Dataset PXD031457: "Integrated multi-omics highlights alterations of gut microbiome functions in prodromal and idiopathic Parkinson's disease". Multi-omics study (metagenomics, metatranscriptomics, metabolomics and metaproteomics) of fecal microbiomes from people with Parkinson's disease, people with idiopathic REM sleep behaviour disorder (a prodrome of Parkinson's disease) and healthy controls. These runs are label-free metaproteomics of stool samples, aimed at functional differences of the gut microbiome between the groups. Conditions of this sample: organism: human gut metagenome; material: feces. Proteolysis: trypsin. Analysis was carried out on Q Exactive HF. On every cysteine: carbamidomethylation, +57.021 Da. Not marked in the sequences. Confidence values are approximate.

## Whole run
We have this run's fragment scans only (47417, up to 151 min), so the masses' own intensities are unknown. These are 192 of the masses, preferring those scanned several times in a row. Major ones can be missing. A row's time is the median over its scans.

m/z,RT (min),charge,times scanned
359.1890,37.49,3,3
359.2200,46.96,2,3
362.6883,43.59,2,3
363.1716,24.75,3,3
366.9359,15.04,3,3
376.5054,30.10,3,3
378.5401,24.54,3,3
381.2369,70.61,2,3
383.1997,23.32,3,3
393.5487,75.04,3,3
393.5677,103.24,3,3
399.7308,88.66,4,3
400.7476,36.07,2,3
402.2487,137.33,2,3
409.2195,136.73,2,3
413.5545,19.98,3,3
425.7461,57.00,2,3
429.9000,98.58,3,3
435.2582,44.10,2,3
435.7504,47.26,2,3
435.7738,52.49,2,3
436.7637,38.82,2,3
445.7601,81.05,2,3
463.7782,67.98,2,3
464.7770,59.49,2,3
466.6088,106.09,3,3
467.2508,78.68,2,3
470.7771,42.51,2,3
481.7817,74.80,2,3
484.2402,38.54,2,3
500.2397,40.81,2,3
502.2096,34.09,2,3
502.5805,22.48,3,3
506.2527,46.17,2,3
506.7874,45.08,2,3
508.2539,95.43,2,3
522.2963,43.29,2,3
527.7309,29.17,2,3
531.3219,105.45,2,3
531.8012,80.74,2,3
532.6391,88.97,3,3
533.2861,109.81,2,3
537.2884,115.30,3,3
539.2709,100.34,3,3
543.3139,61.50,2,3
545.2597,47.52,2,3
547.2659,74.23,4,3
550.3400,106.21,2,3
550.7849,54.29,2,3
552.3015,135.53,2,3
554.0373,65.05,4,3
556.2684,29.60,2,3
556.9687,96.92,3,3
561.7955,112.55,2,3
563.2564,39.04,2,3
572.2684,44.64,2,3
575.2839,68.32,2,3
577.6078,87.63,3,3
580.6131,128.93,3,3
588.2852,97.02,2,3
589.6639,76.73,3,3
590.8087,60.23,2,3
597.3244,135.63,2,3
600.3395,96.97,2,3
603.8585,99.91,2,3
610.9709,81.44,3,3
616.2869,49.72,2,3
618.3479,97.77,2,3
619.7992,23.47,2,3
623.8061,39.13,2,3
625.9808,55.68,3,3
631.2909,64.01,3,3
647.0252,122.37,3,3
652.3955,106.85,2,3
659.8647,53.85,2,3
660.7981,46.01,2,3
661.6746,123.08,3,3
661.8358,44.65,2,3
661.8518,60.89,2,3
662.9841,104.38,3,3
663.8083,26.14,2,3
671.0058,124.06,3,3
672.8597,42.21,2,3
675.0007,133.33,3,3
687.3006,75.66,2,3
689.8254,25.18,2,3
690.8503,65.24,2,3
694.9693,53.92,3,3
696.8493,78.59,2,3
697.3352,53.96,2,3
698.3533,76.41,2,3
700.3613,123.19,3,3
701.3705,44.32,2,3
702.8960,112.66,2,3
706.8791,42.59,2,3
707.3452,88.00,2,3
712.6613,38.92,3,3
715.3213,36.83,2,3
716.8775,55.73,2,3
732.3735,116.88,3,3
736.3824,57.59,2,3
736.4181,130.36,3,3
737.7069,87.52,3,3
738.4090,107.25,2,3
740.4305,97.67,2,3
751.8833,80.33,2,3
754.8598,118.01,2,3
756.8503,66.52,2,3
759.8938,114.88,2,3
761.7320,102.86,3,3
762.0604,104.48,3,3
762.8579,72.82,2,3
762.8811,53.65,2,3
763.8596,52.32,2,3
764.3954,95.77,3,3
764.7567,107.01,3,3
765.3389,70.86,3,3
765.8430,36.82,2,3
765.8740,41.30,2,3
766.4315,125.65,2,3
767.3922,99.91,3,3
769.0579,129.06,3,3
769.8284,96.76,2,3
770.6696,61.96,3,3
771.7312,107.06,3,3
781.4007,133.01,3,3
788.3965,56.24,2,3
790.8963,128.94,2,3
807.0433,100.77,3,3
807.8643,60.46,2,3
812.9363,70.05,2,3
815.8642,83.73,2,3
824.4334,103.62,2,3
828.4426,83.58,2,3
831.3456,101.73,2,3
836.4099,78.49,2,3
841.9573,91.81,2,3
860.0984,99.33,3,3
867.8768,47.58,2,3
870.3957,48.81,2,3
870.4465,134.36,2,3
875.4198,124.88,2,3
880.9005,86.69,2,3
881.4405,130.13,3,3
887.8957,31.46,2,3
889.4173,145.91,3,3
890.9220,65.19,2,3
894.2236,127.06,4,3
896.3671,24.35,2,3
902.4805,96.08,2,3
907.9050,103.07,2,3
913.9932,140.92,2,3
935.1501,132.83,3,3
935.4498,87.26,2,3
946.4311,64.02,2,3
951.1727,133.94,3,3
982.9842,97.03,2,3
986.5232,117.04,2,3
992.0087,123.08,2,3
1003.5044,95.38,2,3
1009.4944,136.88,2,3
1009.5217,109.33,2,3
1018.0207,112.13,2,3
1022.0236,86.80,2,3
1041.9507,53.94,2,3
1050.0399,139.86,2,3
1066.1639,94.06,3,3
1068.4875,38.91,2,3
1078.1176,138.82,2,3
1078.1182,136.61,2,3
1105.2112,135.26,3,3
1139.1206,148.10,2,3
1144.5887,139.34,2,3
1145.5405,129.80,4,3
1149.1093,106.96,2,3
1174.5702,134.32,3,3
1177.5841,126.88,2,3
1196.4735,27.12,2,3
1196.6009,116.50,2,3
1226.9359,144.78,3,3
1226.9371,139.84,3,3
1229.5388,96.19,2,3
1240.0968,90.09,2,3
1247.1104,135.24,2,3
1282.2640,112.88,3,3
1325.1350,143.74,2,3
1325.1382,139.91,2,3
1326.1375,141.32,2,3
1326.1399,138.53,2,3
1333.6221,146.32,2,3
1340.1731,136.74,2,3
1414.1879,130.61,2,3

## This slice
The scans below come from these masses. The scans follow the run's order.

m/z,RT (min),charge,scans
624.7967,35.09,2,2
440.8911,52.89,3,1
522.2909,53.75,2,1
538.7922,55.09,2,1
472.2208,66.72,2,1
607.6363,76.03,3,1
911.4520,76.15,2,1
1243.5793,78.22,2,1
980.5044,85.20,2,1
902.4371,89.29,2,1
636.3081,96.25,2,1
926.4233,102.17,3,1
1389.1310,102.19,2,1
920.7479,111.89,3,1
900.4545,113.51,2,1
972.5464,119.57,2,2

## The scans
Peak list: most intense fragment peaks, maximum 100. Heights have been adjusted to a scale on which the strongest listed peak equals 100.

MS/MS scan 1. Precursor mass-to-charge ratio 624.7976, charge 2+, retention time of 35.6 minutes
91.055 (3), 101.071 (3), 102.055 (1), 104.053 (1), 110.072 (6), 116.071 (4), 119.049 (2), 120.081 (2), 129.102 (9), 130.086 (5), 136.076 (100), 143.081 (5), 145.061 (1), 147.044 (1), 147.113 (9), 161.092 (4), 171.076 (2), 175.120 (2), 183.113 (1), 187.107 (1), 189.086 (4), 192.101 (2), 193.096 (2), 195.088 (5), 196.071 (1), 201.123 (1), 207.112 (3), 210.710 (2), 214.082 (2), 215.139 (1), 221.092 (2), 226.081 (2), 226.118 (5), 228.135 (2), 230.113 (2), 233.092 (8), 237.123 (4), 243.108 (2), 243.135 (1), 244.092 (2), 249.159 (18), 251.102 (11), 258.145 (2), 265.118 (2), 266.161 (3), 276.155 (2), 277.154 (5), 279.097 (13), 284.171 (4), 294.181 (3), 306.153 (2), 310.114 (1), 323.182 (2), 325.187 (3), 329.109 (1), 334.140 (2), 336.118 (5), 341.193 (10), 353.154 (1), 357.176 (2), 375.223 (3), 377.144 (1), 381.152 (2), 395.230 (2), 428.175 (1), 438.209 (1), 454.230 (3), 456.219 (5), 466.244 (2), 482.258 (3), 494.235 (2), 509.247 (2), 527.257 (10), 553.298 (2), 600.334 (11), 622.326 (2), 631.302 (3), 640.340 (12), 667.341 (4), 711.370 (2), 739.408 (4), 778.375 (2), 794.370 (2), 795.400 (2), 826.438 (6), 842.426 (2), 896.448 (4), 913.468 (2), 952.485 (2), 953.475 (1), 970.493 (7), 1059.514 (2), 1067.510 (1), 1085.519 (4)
First choice: YDGSSVLADGHK
Confidence in the match: high, 99%
Annotation:
mz,ion
110.072,immonium H
129.102,y1-H2O
130.086,y1-NH3
136.076,immonium Y
145.061,int(GS)
147.113,y1
187.107,int(SV)
195.088,int(GH)
244.092,int(ADG)
251.102,a2
266.161,y2-H2O
279.097,b2
284.171,y2
310.114,int(DGH)
323.182,y3-H2O
336.118,b3
341.193,y3
357.176,int(LADG)
381.152,int(ADGH)
438.209,y4-H2O
456.219,y4
509.247,y5-H2O
527.257,y5
622.326,y6-H2O
640.340,y6
739.408,y7
826.438,y8
896.448,y9-NH3
913.468,y9
952.485,y10-H2O
953.475,y10-NH3
970.493,y10
1067.510,y11-H2O
1085.519,y11

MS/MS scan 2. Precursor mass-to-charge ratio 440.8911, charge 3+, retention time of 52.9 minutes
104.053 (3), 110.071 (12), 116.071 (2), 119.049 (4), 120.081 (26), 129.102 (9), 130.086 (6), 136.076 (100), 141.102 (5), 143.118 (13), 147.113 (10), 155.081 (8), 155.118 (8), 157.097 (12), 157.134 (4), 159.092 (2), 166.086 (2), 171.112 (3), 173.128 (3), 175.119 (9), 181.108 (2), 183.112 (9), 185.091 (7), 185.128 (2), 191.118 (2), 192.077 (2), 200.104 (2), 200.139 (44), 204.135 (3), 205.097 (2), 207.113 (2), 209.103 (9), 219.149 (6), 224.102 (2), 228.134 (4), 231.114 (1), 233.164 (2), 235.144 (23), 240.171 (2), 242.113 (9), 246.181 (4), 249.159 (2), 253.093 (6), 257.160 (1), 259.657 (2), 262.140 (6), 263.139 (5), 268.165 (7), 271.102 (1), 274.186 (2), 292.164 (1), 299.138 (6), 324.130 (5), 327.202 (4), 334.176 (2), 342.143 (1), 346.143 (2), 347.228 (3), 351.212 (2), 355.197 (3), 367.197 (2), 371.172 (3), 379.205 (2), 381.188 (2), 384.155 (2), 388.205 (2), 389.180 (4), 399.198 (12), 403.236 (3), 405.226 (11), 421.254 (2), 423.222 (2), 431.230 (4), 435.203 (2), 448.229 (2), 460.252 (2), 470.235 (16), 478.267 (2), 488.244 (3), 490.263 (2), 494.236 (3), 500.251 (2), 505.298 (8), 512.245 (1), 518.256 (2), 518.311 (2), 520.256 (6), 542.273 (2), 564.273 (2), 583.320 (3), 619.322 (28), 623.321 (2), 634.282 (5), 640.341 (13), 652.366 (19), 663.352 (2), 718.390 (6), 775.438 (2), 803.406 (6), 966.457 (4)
First choice: SPGIYYGIAHDK
Confidence in the match: high, 99%
Annotation:
mz,ion
110.071,immonium H
129.102,y1-H2O
130.086,y1-NH3
136.076,immonium Y
147.113,y1
157.097,a2
185.091,b2
200.104,y3²⁺
224.102,b3-H2O
242.113,b3
262.140,y2
268.165,int(PGI)
292.164,y5²⁺
324.130,int(AHD)
327.202,a4
334.176,int(GIY)
355.197,b4
379.205,int(GIAH)
381.188,y3-H2O
384.155,int(YYG)
399.198,y3
431.230,int(PGIY)
470.235,y4
490.263,a5
500.251,b5-H2O
518.256,b5
583.320,y5
623.321,y6-NH3
640.341,y6
803.406,y7
966.457,y8

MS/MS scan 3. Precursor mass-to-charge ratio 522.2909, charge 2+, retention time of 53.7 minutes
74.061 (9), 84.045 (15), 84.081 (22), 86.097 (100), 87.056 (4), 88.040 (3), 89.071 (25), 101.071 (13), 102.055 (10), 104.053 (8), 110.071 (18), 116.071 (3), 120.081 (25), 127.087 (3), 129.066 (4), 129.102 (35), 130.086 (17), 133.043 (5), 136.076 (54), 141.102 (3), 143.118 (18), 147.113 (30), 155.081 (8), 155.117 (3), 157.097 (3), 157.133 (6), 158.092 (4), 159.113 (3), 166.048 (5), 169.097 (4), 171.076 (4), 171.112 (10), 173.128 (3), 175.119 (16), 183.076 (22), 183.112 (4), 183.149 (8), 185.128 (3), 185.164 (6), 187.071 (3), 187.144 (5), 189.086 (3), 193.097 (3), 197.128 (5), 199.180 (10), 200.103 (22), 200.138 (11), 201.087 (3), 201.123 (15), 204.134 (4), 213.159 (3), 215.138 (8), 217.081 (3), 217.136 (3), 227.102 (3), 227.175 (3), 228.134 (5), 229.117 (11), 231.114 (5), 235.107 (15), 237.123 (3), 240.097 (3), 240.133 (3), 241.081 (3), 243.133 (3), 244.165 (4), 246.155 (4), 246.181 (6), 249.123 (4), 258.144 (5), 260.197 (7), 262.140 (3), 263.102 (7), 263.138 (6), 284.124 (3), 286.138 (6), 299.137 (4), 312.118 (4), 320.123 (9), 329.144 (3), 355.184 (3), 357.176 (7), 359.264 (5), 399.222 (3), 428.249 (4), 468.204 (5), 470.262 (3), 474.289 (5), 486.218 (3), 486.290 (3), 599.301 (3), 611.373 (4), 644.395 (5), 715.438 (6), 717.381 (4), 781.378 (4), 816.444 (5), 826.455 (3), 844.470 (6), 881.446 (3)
First choice: AQEAGLDLVK
Confidence in the match: fairly high, 95%
Annotation:
mz,ion
84.045,immonium E-H2O
84.081,immonium K-NH3
86.097,immonium L/I
88.040,immonium D
101.071,immonium Q
102.055,immonium E
129.102,y1-H2O
130.086,y1-NH3
147.113,y1
183.076,b2-NH3
200.103,b2
246.181,y2
286.138,int(GLD)
312.118,b3-NH3
329.144,b3
357.176,int(AGLD)
359.264,y3
399.222,int(GLDL)
474.289,y4
644.395,y6
715.438,y7
781.378,b8-NH3
826.455,y8-H2O
844.470,y8

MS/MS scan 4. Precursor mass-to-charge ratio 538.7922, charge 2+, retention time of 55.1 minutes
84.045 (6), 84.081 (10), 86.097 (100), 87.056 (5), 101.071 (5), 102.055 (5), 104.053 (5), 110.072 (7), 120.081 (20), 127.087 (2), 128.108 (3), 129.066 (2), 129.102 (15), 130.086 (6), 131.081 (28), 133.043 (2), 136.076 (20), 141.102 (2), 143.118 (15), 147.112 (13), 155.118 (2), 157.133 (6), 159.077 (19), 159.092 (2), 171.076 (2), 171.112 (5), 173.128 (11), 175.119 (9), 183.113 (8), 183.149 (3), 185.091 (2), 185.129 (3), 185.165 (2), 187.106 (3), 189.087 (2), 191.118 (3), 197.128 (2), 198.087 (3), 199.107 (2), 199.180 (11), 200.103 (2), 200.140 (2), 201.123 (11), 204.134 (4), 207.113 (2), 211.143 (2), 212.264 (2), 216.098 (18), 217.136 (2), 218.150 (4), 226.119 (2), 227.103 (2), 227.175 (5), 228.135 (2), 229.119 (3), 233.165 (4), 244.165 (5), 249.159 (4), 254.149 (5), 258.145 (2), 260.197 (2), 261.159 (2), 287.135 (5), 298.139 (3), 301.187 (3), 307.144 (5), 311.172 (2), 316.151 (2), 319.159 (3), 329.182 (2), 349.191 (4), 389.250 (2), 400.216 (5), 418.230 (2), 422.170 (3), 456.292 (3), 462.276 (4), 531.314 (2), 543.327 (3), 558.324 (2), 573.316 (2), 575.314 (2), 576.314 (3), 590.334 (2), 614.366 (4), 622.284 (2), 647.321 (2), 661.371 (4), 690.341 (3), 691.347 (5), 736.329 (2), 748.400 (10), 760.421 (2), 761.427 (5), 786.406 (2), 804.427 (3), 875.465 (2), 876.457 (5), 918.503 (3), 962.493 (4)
First choice: SAGLSAQLMAK
Confidence in the match: high, 99%
Annotation:
mz,ion
84.045,immonium Q-NH3
84.081,immonium K-NH3
86.097,immonium L/I
101.071,immonium Q
104.053,immonium M
129.066,int(AG)
129.102,y1-H2O
130.086,y1-NH3
131.081,a2
143.118,int(GL-CO)
147.112,y1
159.077,b2
171.112,int(GL)
198.087,b3-H2O
200.103,int(AQ)
200.140,y2-H2O
201.123,y2-NH3
216.098,b3
218.150,y2
258.145,int(GLS)
287.135,int(SAQ)
301.187,a4
311.172,b4-H2O
329.182,b4
349.191,y3
400.216,int(LSAQ)
462.276,y4
590.334,y5
661.371,y6
748.400,y7
918.503,y9

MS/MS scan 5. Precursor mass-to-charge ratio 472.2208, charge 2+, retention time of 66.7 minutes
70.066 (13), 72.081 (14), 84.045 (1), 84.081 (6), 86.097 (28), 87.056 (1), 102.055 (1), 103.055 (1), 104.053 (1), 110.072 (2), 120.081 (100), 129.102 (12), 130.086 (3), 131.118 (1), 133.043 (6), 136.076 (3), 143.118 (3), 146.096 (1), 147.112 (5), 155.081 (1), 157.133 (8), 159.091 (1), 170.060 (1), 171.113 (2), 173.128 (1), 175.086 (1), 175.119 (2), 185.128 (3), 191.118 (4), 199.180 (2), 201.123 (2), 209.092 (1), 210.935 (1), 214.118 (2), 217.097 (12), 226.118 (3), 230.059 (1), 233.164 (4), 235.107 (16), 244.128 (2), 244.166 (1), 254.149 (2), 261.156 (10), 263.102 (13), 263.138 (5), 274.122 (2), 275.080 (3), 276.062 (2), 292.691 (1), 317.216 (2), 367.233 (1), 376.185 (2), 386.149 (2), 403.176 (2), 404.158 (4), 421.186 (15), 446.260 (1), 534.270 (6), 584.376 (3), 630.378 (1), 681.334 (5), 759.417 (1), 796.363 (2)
First choice: FDFLCNK
Confidence in the match: high, 99%
Annotation:
mz,ion
84.081,immonium K-NH3
86.097,immonium L/I
87.056,immonium N
120.081,immonium F
129.102,y1-H2O
130.086,y1-NH3
133.043,immonium C(cam)
147.112,y1
235.107,a2
244.128,y2-NH3
261.156,y2
263.102,b2
274.122,int(LC)
275.080,int(CN)
376.185,int(DFL)
403.176,y3-H2O
404.158,y3-NH3
421.186,y3
534.270,y4
681.334,y5
796.363,y6

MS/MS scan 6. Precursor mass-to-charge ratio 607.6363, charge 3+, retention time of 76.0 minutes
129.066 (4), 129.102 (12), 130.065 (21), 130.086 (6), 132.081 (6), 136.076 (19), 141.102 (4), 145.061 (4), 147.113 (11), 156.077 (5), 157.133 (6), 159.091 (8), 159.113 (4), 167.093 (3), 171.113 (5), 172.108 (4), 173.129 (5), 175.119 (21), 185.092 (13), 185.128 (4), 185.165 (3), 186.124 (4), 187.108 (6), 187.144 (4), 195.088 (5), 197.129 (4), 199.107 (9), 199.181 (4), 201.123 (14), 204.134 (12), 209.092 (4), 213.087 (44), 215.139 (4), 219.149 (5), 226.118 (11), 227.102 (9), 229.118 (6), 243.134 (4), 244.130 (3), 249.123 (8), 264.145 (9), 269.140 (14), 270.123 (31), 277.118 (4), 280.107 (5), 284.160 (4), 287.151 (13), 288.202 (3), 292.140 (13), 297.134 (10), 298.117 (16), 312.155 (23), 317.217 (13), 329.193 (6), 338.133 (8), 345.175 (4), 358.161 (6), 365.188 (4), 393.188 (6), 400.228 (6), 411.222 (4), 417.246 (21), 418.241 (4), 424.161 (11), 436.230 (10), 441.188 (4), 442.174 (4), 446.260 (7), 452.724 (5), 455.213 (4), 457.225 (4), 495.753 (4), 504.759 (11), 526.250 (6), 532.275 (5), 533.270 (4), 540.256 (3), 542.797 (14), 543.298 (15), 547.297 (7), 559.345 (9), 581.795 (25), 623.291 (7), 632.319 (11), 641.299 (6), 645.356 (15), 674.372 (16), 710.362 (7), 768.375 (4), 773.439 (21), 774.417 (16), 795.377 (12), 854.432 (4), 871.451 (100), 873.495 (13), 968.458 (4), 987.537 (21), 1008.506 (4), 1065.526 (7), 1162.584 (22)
First choice: QWGSVTPGHPELDLER
Confidence in the match: high, 99%
Annotation:
mz,ion
159.091,immonium W
175.119,y1
226.118,int(GSV-H2O)
244.130,int(GSV)
287.151,a2
292.140,int(PGH)
297.134,b2-H2O
298.117,b2-NH3
345.175,int(GSVT)
358.161,int(ELD)
393.188,int(TPGH)
417.246,y3
436.230,y7²⁺
441.188,b4-H2O
442.174,b4-NH3
455.213,int(PELD)
495.753,y8-H2O²⁺
504.759,y8²⁺
532.275,y4
533.270,y9²⁺
540.256,b5-H2O
581.795,y10²⁺
632.319,y11²⁺
641.299,b6-H2O
645.356,y5
795.377,b8-H2O
854.432,y7-NH3
871.451,y7
1008.506,y8
1065.526,y9
1162.584,y10

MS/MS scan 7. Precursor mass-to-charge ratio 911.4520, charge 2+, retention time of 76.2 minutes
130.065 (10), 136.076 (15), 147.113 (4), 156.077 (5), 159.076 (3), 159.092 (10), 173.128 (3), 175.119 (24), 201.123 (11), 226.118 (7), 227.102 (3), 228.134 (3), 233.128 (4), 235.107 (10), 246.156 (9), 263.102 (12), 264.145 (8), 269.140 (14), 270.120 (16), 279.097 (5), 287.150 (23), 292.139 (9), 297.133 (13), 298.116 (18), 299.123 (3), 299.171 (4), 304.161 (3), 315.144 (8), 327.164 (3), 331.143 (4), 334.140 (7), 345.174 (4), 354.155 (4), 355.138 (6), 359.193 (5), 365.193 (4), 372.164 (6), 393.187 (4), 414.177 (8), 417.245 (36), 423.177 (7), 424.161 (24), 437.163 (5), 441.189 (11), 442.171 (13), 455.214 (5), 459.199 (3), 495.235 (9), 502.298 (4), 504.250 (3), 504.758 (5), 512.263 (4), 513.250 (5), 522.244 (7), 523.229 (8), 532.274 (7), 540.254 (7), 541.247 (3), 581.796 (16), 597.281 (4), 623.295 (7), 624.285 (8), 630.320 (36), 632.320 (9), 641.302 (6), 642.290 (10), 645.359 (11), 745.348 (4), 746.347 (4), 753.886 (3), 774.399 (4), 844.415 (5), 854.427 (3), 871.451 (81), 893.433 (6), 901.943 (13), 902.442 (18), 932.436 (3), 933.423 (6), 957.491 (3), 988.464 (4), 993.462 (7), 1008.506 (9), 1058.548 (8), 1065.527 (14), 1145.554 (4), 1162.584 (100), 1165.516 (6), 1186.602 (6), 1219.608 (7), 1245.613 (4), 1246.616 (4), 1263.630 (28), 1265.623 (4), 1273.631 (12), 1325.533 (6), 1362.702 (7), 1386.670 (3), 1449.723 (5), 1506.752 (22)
First choice: QWGSVTPGHPELDLER via the M+1 peak
Confidence in the match: high, 99%
Annotation:
mz,ion
159.092,immonium W
173.128,int(VT-CO)
175.119,y1
201.123,int(VT)
227.102,int(PE)
287.150,a2
292.139,int(PGH)
297.133,b2-H2O
298.116,b2-NH3
304.161,y2
315.144,b2
345.174,int(GSVT)
354.155,b3-H2O
355.138,b3-NH3
372.164,b3
393.187,int(TPGH)
417.245,y3
441.189,b4-H2O
442.171,b4-NH3
455.214,int(PELD)
459.199,b4
504.758,y8²⁺
532.274,y4
540.254,b5-H2O
581.796,y10²⁺
632.320,y11²⁺
641.302,b6-H2O
642.290,b6-NH3
645.359,y5
753.886,y14²⁺
774.399,y6
854.427,y7-NH3
871.451,y7
901.943,prec-H2O²⁺
902.442,prec-NH3²⁺
932.436,b9-H2O
933.423,b9-NH3
1008.506,y8
1065.527,y9
1145.554,y10-NH3
1162.584,y10
1245.613,y11-H2O
1246.616,y11-H2O M+1
1263.630,y11
1362.702,y12
1449.723,y13
1506.752,y14

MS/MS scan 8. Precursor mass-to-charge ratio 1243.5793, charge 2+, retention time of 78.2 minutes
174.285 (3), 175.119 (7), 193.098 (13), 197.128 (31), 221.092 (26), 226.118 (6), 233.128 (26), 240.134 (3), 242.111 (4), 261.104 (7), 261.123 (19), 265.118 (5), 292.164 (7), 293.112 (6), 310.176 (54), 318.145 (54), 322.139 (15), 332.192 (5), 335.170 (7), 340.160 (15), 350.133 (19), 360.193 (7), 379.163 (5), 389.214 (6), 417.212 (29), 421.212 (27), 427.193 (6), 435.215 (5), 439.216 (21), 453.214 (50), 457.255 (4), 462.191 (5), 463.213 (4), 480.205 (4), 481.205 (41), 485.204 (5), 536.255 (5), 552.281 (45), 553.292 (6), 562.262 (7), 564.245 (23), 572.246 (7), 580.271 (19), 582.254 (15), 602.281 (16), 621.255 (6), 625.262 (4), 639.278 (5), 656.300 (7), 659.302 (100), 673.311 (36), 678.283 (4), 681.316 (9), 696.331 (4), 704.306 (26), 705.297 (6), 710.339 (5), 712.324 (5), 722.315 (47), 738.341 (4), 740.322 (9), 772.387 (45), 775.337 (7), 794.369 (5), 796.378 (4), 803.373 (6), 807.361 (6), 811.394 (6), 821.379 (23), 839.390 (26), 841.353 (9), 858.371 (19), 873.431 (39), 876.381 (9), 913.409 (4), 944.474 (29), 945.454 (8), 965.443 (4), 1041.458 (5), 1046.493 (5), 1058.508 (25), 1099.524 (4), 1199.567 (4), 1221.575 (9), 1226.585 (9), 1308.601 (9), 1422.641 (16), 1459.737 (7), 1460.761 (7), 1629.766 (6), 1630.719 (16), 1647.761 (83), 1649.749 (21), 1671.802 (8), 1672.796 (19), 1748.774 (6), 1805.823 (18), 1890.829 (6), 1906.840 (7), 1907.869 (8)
First choice: VPYGYTGTPQNSYNATIGYEYK
Confidence in the match: high, 99%
Annotation:
mz,ion
193.098,int(YG-CO)
197.128,b2
221.092,int(YG)
226.118,int(PQ)
233.128,int(PY-CO)
261.123,int(PY)
265.118,int(YT)
292.164,y2-H2O
293.112,int(YE)
310.176,y2
318.145,int(PYG)
322.139,int(GYT)
332.192,a3
340.160,int(PQN)
350.133,int(GYE)
360.193,b3
379.163,int(GYTG)
389.214,a4
417.212,b4
421.212,y3-H2O
427.193,int(PQNS)
439.216,y3
481.205,int(PYGY)
485.204,int(YGYT)
552.281,a5
562.262,b5-H2O
580.271,b5
582.254,int(PYGYT)
602.281,y4
639.278,int(PYGYTG)
659.302,y5
681.316,b6
738.341,b7
772.387,y6
811.394,a8
821.379,b8-H2O
839.390,b8
873.431,y7
944.474,y8
1046.493,b10-H2O
1058.508,y9
1221.575,y10
1308.601,y11
1422.641,y12
1629.766,y14-H2O
1630.719,y14-NH3
1647.761,y14
1805.823,y16

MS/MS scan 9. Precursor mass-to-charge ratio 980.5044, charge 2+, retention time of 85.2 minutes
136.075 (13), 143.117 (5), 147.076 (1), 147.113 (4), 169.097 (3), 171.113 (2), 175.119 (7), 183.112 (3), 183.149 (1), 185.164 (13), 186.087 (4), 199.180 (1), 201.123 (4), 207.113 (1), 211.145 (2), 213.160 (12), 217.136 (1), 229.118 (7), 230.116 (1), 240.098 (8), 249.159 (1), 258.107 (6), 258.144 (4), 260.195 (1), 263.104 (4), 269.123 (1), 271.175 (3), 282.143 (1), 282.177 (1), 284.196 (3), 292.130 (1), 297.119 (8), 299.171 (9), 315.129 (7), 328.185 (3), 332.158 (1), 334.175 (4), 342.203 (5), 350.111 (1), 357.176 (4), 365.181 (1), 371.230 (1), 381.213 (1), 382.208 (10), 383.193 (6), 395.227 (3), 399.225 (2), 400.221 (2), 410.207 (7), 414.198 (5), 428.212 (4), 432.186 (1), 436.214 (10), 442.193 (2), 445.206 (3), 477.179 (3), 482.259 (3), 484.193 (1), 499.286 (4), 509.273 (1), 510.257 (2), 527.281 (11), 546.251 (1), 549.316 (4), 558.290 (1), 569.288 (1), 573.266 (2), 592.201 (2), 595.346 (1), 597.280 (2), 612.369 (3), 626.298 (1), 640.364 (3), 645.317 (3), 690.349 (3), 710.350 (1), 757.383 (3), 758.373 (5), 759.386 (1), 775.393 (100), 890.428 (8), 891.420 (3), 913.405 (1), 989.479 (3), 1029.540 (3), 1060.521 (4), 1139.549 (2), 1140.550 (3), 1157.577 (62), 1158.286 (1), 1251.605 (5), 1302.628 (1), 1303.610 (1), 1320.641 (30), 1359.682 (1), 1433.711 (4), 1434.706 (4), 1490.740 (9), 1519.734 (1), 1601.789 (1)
First choice: IVEQGIYPAVDPLDSTSR
Confidence in the match: high, 99%
Annotation:
mz,ion
136.075,immonium Y
143.117,int(GI-CO)
169.097,int(PA)
171.113,int(GI)
175.119,y1
183.149,int(PL-CO)
185.164,a2
186.087,int(QG)
201.123,int(VE-CO)
211.145,int(PL)
213.160,b2
229.118,int(VE)
240.098,int(EQ-H2O)
258.107,int(EQ)
297.119,int(EQG-H2O)
299.171,int(QGI)
315.129,int(EQG)
332.158,int(YPA)
334.175,int(GIY)
342.203,b3
357.176,int(VEQ)
383.193,int(PAVD)
414.198,int(VEQG)
428.212,int(EQGI)
499.286,a5
509.273,b5-H2O
510.257,b5-NH3
527.281,b5
612.369,a6
640.364,b6
757.383,y7-H2O
758.373,y7-NH3
775.393,y7
890.428,y8
989.479,y9
1060.521,y10
1139.549,y11-H2O
1140.550,y11-NH3
1157.577,y11
1302.628,y12-H2O
1303.610,y12-NH3
1320.641,y12
1433.711,y13
1434.706,y13 M+1
1490.740,y14
1601.789,y15-NH3

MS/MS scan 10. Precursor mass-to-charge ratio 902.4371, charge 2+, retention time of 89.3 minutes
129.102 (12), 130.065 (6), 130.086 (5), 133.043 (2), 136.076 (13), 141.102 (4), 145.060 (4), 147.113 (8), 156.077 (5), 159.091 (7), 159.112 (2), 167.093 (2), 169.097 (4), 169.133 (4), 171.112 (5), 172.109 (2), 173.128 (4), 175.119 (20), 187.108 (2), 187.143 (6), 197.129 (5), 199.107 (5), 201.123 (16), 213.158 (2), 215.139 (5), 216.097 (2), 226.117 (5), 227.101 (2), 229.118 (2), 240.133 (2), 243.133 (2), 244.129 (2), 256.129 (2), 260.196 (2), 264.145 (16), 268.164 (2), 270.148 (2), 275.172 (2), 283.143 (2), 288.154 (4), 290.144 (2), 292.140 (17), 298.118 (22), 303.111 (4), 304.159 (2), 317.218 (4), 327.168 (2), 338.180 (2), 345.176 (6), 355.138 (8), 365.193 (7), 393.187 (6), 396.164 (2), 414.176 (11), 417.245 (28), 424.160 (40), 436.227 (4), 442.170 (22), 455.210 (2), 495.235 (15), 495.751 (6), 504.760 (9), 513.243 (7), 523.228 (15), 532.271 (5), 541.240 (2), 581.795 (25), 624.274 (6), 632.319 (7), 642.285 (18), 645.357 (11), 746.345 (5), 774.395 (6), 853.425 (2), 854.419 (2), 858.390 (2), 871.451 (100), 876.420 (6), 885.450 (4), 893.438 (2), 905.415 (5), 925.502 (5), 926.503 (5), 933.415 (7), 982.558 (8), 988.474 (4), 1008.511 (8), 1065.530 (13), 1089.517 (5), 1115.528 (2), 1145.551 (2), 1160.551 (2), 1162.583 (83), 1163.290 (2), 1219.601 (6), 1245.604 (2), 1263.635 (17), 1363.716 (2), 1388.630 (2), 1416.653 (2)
Compared with scan 6, this peptide measures about 17.03 Da lighter. Recurring here: scan 6's y5, y7, y8, y8²⁺, y9, y10, y10²⁺ and y11²⁺.
First choice: [Gln->pyro-Glu]-QWGSVTPGHPELDLER
Confidence in the match: high, 99%
Annotation:
mz,ion
145.060,int(GS)
159.091,immonium W
159.112,int(SV-CO)
169.097,int(SV-H2O)
171.112,int(TP-CO)
173.128,int(VT-CO)
175.119,y1
187.108,int(SV)
199.107,int(TP)
201.123,int(VT)
215.139,int(EL-CO)
226.117,int(GSV-H2O)
227.101,int(PE)
229.118,int(LD)
243.133,int(EL)
244.129,int(GSV)
256.129,int(TPG)
288.154,int(SVT)
292.140,int(PGH)
298.118,b2
304.159,y2
345.176,int(GSVT)
355.138,b3
393.187,int(TPGH)
414.176,a4
417.245,y3
424.160,b4-H2O
442.170,b4
455.210,int(PELD)
495.751,y8-H2O²⁺
504.760,y8²⁺
513.243,a5
523.228,b5-H2O
532.271,y4
541.240,b5
581.795,y10²⁺
624.274,b6-H2O
632.319,y11²⁺
642.285,b6
645.357,y5
774.395,y6
854.419,y7-NH3
871.451,y7
893.438,prec-H2O²⁺
933.415,b9
1008.511,y8
1065.530,y9
1145.551,y10-NH3
1162.583,y10
1245.604,y11-H2O
1263.635,y11

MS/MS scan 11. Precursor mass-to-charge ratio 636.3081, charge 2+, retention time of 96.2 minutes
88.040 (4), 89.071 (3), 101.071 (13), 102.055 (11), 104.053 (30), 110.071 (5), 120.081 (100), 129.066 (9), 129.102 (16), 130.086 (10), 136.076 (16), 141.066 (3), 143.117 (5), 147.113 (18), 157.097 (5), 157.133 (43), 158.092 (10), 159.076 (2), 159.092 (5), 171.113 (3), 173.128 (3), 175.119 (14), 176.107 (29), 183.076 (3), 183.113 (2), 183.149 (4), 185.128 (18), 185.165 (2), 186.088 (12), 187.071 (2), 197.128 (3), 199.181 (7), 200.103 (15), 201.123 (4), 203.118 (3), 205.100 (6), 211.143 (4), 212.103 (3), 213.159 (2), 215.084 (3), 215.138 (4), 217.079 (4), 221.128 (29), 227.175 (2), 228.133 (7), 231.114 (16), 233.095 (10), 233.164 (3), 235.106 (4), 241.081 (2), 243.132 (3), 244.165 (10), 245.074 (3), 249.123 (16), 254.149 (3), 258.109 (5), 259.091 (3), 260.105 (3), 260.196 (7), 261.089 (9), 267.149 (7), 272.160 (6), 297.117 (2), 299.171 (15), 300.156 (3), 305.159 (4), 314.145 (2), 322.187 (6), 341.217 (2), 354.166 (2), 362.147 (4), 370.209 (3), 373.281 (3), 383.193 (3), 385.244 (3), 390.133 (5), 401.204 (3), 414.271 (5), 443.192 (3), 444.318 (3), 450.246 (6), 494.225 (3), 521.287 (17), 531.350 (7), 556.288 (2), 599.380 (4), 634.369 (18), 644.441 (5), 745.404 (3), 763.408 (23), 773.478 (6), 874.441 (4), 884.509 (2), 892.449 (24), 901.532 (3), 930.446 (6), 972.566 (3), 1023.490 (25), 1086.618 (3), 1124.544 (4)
First choice: FTMEELAQFR
Confidence in the match: high, 99%
Annotation:
mz,ion
101.071,immonium Q
102.055,immonium E
104.053,immonium M
120.081,immonium F
157.133,int(LA-CO)
158.092,y1-NH3
175.119,y1
185.128,int(LA)
200.103,int(AQ)
205.100,int(TM-CO)
215.084,int(TM-H2O)
215.138,int(EL-CO)
221.128,a2
231.114,b2-H2O
233.095,int(TM)
241.081,int(EE-H2O)
243.132,int(EL)
249.123,b2
259.091,int(EE)
261.089,int(ME)
305.159,y2-NH3
322.187,y2
362.147,b3-H2O
390.133,int(MEE)
450.246,y3
521.287,y4
634.369,y5
745.404,y6-H2O
763.408,y6
874.441,y7-H2O
892.449,y7
1023.490,y8
1124.544,y9

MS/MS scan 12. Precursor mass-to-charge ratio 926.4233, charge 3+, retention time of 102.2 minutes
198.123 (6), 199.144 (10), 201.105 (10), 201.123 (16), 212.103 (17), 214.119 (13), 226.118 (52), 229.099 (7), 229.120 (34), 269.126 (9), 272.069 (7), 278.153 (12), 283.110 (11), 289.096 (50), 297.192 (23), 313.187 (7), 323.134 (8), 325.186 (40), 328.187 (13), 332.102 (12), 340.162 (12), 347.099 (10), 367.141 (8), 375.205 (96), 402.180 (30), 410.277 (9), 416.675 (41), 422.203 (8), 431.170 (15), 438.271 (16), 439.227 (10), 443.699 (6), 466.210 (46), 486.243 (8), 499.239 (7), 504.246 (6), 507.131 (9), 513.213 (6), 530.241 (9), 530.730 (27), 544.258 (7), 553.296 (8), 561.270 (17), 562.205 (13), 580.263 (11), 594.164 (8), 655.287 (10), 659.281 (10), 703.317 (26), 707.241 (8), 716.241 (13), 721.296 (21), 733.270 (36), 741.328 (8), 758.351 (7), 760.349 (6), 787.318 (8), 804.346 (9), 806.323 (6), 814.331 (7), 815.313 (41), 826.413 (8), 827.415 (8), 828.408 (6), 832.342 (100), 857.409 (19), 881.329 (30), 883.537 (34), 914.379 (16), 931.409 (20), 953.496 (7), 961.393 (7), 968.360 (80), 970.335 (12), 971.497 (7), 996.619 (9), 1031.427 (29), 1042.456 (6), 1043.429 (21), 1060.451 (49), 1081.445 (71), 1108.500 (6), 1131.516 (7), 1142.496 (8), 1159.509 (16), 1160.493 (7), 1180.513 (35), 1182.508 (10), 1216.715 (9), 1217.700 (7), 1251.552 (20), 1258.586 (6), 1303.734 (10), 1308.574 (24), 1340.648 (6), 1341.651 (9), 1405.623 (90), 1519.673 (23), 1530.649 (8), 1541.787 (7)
First choice: CQICGNVVEVVNPGAVLSCCGEPMK
Confidence in the match: high, 99%
Annotation:
mz,ion
199.144,int(VV)
201.105,int(PM-CO)
201.123,int(LS)
212.103,int(NP)
214.119,int(NV)
226.118,int(PGA)
229.099,int(PM)
229.120,int(VE)
269.126,int(NPG)
272.069,b2-NH3
278.153,y2
289.096,b2
313.187,int(NVV)
325.186,int(PGAV)
328.187,int(VVE)
332.102,int(CGN)
340.162,int(NPGA)
347.099,int(CGE)
375.205,y3
402.180,b3
431.170,int(CGNV)
438.271,int(PGAVL)
486.243,y4-H2O
504.246,y4
507.131,int(CCGE)
561.270,y5
562.205,b4
703.317,y13²⁺
716.241,b6-NH3
721.296,y6
733.270,b6
804.346,a7
814.331,b7-H2O
815.313,b7-NH3
832.342,b7
881.329,y7
914.379,b8-NH3
931.409,b8
968.360,y8
1043.429,b9-NH3
1060.451,b9
1081.445,y9
1142.496,b10-NH3
1159.509,b10
1180.513,y10
1251.552,y11
1258.586,b11
1308.574,y12
1405.623,y13
1519.673,y14

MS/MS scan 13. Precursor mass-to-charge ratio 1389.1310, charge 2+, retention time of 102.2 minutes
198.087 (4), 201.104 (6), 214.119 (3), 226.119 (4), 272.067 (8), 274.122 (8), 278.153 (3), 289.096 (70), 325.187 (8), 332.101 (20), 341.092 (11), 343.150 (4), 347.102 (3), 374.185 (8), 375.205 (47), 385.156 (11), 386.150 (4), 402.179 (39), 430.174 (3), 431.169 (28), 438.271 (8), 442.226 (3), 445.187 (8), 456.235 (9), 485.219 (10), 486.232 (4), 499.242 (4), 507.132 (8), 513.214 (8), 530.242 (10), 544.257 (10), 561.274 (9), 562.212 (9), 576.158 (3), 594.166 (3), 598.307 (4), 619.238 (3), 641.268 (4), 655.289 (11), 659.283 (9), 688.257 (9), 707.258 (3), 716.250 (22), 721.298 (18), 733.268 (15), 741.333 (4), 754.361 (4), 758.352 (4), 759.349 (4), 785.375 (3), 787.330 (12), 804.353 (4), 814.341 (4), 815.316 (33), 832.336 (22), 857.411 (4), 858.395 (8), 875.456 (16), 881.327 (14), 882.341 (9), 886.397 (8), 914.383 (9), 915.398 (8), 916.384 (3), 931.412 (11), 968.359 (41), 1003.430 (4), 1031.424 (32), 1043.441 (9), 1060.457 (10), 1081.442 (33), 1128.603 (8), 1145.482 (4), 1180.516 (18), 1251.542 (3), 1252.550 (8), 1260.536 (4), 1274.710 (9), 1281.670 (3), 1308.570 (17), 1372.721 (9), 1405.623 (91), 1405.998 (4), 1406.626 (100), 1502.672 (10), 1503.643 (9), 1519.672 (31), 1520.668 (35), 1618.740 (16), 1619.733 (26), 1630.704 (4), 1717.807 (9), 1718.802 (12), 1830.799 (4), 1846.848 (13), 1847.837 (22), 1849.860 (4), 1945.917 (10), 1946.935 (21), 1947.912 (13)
The same neutral mass as scan 12, at another charge and at about the same time. Shared peaks include scan 12's y7, y8, y9, y10, y11, y12, y13 and y14.
First choice: CQICGNVVEVVNPGAVLSCCGEPMK
Confidence in the match: high, 99%
Annotation:
mz,ion
214.119,int(NV)
226.119,int(PGA)
272.067,b2-NH3
274.122,int(IC)
278.153,y2
289.096,b2
325.187,int(PGAV)
332.101,int(CGN)
347.102,int(CGE)
374.185,a3
375.205,y3
385.156,b3-NH3
402.179,b3
431.169,int(CGNV)
438.271,int(PGAVL)
442.226,int(NVVE)
445.187,int(ICGN)
486.232,y4-H2O
507.132,int(CCGE)
561.274,y5
562.212,b4
619.238,b5
716.250,b6-NH3
721.298,y6
733.268,b6
804.353,a7
814.341,b7-H2O
815.316,b7-NH3
832.336,b7
881.327,y7
914.383,b8-NH3
931.412,b8
968.359,y8
1043.441,b9-NH3
1060.457,b9
1081.442,y9
1180.516,y10
1251.542,y11
1308.570,y12
1405.623,y13
1406.626,y13 M+1
1519.672,y14
1520.668,y14 M+1
1618.740,y15
1619.733,y15 M+1
1717.807,y16
1718.802,y16 M+1
1846.848,y17
1847.837,y17 M+1
1945.917,y18
1946.935,y18 M+1

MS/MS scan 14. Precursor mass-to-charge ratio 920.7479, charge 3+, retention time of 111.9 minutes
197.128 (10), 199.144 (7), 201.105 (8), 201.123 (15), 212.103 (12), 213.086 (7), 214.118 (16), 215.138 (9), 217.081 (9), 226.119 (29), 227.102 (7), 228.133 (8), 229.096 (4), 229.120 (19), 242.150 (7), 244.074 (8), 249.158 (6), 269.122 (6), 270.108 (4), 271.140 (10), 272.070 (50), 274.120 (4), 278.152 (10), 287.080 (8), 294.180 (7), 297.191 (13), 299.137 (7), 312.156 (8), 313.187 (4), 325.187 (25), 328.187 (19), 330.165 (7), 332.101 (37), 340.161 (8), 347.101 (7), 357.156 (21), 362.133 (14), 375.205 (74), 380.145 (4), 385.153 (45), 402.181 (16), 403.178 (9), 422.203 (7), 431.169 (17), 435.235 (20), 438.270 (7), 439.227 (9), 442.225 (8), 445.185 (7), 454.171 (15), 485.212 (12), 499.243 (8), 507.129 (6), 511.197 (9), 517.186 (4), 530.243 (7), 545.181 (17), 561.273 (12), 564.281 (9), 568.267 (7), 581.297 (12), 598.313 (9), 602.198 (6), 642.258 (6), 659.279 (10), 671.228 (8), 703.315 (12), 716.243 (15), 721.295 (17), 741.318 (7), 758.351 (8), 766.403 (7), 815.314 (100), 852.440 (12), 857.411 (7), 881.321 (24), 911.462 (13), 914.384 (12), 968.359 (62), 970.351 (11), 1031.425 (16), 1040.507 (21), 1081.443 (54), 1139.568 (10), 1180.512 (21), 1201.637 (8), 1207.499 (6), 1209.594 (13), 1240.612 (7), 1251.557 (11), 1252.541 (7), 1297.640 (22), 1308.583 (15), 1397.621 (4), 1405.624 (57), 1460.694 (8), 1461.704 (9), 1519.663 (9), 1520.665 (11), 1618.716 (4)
Compared with scan 13, the neutral mass is about 17.03 Da lighter. Recurring here: that scan's y8, y9, y10, y11, y12, y13, y14 and y15. Moved by the same mass: scan 13's b2 to 272.070, b3 to 385.153, b4 to 545.181, b5 to 602.198, b6 to 716.243.
First choice: CQ[Ammonia-loss]ICGNVVEVVNPGAVLSCCGEPMK
Confidence in the match: medium, 75%
Annotation:
mz,ion
199.144,int(VV)
201.123,int(LS)
212.103,int(NP)
214.118,int(NV)
226.119,int(PGA)
227.102,int(EP)
228.133,int(GAV)
244.074,a2
269.122,int(NPG)
271.140,int(GNV)
272.070,b2
274.120,int(IC)
278.152,y2
313.187,int(NVV)
325.187,int(PGAV)
328.187,int(VVE)
332.101,int(CGN)
340.161,int(NPGA)
347.101,int(CGE)
357.156,a3
375.205,y3
385.153,b3
431.169,int(CGNV)
438.270,int(PGAVL)
442.225,int(NVVE)
445.185,int(ICGN)
507.129,int(CCGE)
517.186,a4
545.181,b4
561.273,y5
602.198,b5
703.315,y13²⁺
716.243,b6
721.295,y6
815.314,b7
881.321,y7
914.384,b8
968.359,y8
1081.443,y9
1180.512,y10
1251.557,y11
1308.583,y12
1405.624,y13
1519.663,y14
1520.665,y14 M+1
1618.716,y15

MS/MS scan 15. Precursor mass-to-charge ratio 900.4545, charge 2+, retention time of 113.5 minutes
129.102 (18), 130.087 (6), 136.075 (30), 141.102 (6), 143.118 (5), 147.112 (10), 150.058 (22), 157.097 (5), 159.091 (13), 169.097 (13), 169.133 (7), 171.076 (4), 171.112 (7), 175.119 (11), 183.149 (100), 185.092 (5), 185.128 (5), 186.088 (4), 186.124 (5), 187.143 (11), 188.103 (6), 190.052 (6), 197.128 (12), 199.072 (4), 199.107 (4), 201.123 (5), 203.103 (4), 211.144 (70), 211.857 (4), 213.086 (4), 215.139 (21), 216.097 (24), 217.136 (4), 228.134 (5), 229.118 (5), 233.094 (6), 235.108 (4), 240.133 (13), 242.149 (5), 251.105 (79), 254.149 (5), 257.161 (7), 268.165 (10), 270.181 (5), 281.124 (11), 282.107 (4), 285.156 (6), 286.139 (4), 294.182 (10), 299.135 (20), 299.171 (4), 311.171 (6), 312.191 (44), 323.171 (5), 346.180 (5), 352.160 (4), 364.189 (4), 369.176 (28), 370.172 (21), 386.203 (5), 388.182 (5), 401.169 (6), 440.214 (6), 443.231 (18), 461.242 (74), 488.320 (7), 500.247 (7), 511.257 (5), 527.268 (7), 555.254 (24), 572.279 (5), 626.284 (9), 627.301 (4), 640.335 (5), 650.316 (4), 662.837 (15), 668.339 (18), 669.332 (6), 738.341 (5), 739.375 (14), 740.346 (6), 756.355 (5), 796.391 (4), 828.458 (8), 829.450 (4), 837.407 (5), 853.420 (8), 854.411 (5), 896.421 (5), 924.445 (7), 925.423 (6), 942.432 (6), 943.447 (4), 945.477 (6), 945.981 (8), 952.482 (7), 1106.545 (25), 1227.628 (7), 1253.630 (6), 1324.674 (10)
First choice: NTTAPAAEWIAGGVPITM
Confidence in the match: high, 99%
Annotation:
mz,ion
150.058,y1
159.091,immonium W
186.088,int(AGG)
188.103,a2
199.072,b2-NH3
216.097,b2
233.094,y2-H2O
240.133,int(APA)
242.149,int(IAG)
251.105,y2
254.149,int(GVP)
285.156,int(AGGV)
294.182,int(PIT-H2O)
299.135,b3-H2O
299.171,int(IAGG)
311.171,int(APAA)
312.191,int(PIT)
346.180,y3-H2O
364.189,y3
369.176,int(PAAE)
370.172,b4-H2O
388.182,b4
443.231,y4-H2O
461.242,y4
500.247,int(AEWI)
555.254,int(PAAEW)
668.339,int(PAAEWI)
738.341,b8-H2O
756.355,b8
942.432,b9

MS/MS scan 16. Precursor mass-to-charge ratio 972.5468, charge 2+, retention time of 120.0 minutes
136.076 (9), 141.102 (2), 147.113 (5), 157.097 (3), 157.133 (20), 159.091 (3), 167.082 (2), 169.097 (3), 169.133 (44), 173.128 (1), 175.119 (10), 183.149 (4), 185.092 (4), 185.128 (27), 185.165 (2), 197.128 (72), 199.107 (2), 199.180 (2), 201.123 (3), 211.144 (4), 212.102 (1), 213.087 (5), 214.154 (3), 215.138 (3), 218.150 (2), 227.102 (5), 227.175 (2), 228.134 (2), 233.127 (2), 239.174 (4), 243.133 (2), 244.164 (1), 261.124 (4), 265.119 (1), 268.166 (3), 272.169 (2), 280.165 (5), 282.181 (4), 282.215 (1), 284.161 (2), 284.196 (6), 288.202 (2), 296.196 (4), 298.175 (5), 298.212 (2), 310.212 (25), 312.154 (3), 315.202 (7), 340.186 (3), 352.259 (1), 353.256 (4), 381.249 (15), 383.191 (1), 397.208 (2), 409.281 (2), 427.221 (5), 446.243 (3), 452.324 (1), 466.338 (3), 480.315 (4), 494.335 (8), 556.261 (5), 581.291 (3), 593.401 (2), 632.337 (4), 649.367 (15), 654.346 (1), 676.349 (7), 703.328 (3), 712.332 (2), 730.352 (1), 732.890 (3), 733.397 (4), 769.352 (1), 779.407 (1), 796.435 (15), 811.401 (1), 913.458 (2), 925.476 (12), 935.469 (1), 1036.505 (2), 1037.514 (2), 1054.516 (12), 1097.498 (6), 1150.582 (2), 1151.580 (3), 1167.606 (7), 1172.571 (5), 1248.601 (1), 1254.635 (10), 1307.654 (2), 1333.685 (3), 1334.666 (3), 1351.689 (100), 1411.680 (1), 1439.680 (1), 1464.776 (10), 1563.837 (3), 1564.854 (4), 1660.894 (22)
First choice: ALVPVLPSIEEFPYTIR
Confidence in the match: high, 99%
Annotation:
mz,ion
136.076,immonium Y
157.097,int(PS-CO)
157.133,a2
167.082,int(PS-H2O)
169.133,int(VP-CO)
173.128,int(SI-CO)
175.119,y1
183.149,int(LP-CO)
185.092,int(PS)
185.128,b2
197.128,int(VP)
201.123,int(SI)
211.144,int(LP)
215.138,int(TI)
233.127,int(PY-CO)
243.133,int(IE)
261.124,int(PY)
265.119,int(YT)
280.165,int(LPS-H2O)
284.196,b3
288.202,y2
296.196,int(VPV)
298.175,int(LPS)
310.212,int(LVP)
353.256,a4
381.249,b4
409.281,int(LVPV)
427.221,int(PSIE)
452.324,a5
480.315,b5
556.261,int(PSIEE)
593.401,b6
632.337,y5-NH3
649.367,y5
676.349,y11²⁺
703.328,int(PSIEEF)
732.890,y12²⁺
733.397,y12²⁺ M+1
779.407,y6-NH3
796.435,y6
925.476,y7
1036.505,y8-H2O
1037.514,y8-H2O M+1
1054.516,y8
1150.582,y9-NH3
1151.580,y9-NH3 M+1
1167.606,y9
1254.635,y10
1333.685,y11-H2O
1334.666,y11-NH3
1351.689,y11
1464.776,y12
1563.837,y13
1660.894,y14

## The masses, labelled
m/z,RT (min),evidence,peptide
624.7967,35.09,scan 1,YDGSSVLADGHK
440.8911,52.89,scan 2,SPGIYYGIAHDK
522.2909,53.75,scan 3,AQEAGLDLVK
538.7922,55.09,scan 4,SAGLSAQLMAK
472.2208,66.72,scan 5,FDFLCNK
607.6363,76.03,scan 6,QWGSVTPGHPELDLER
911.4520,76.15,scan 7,QWGSVTPGHPELDLER via the M+1 peak
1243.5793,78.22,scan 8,VPYGYTGTPQNSYNATIGYEYK
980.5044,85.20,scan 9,IVEQGIYPAVDPLDSTSR
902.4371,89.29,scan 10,[Gln->pyro-Glu]-QWGSVTPGHPELDLER
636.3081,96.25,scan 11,FTMEELAQFR
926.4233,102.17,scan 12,CQICGNVVEVVNPGAVLSCCGEPMK
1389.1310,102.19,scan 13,CQICGNVVEVVNPGAVLSCCGEPMK
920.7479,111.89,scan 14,CQ[Ammonia-loss]ICGNVVEVVNPGAVLSCCGEPMK (uncertain)
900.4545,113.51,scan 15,NTTAPAAEWIAGGVPITM
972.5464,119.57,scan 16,ALVPVLPSIEEFPYTIR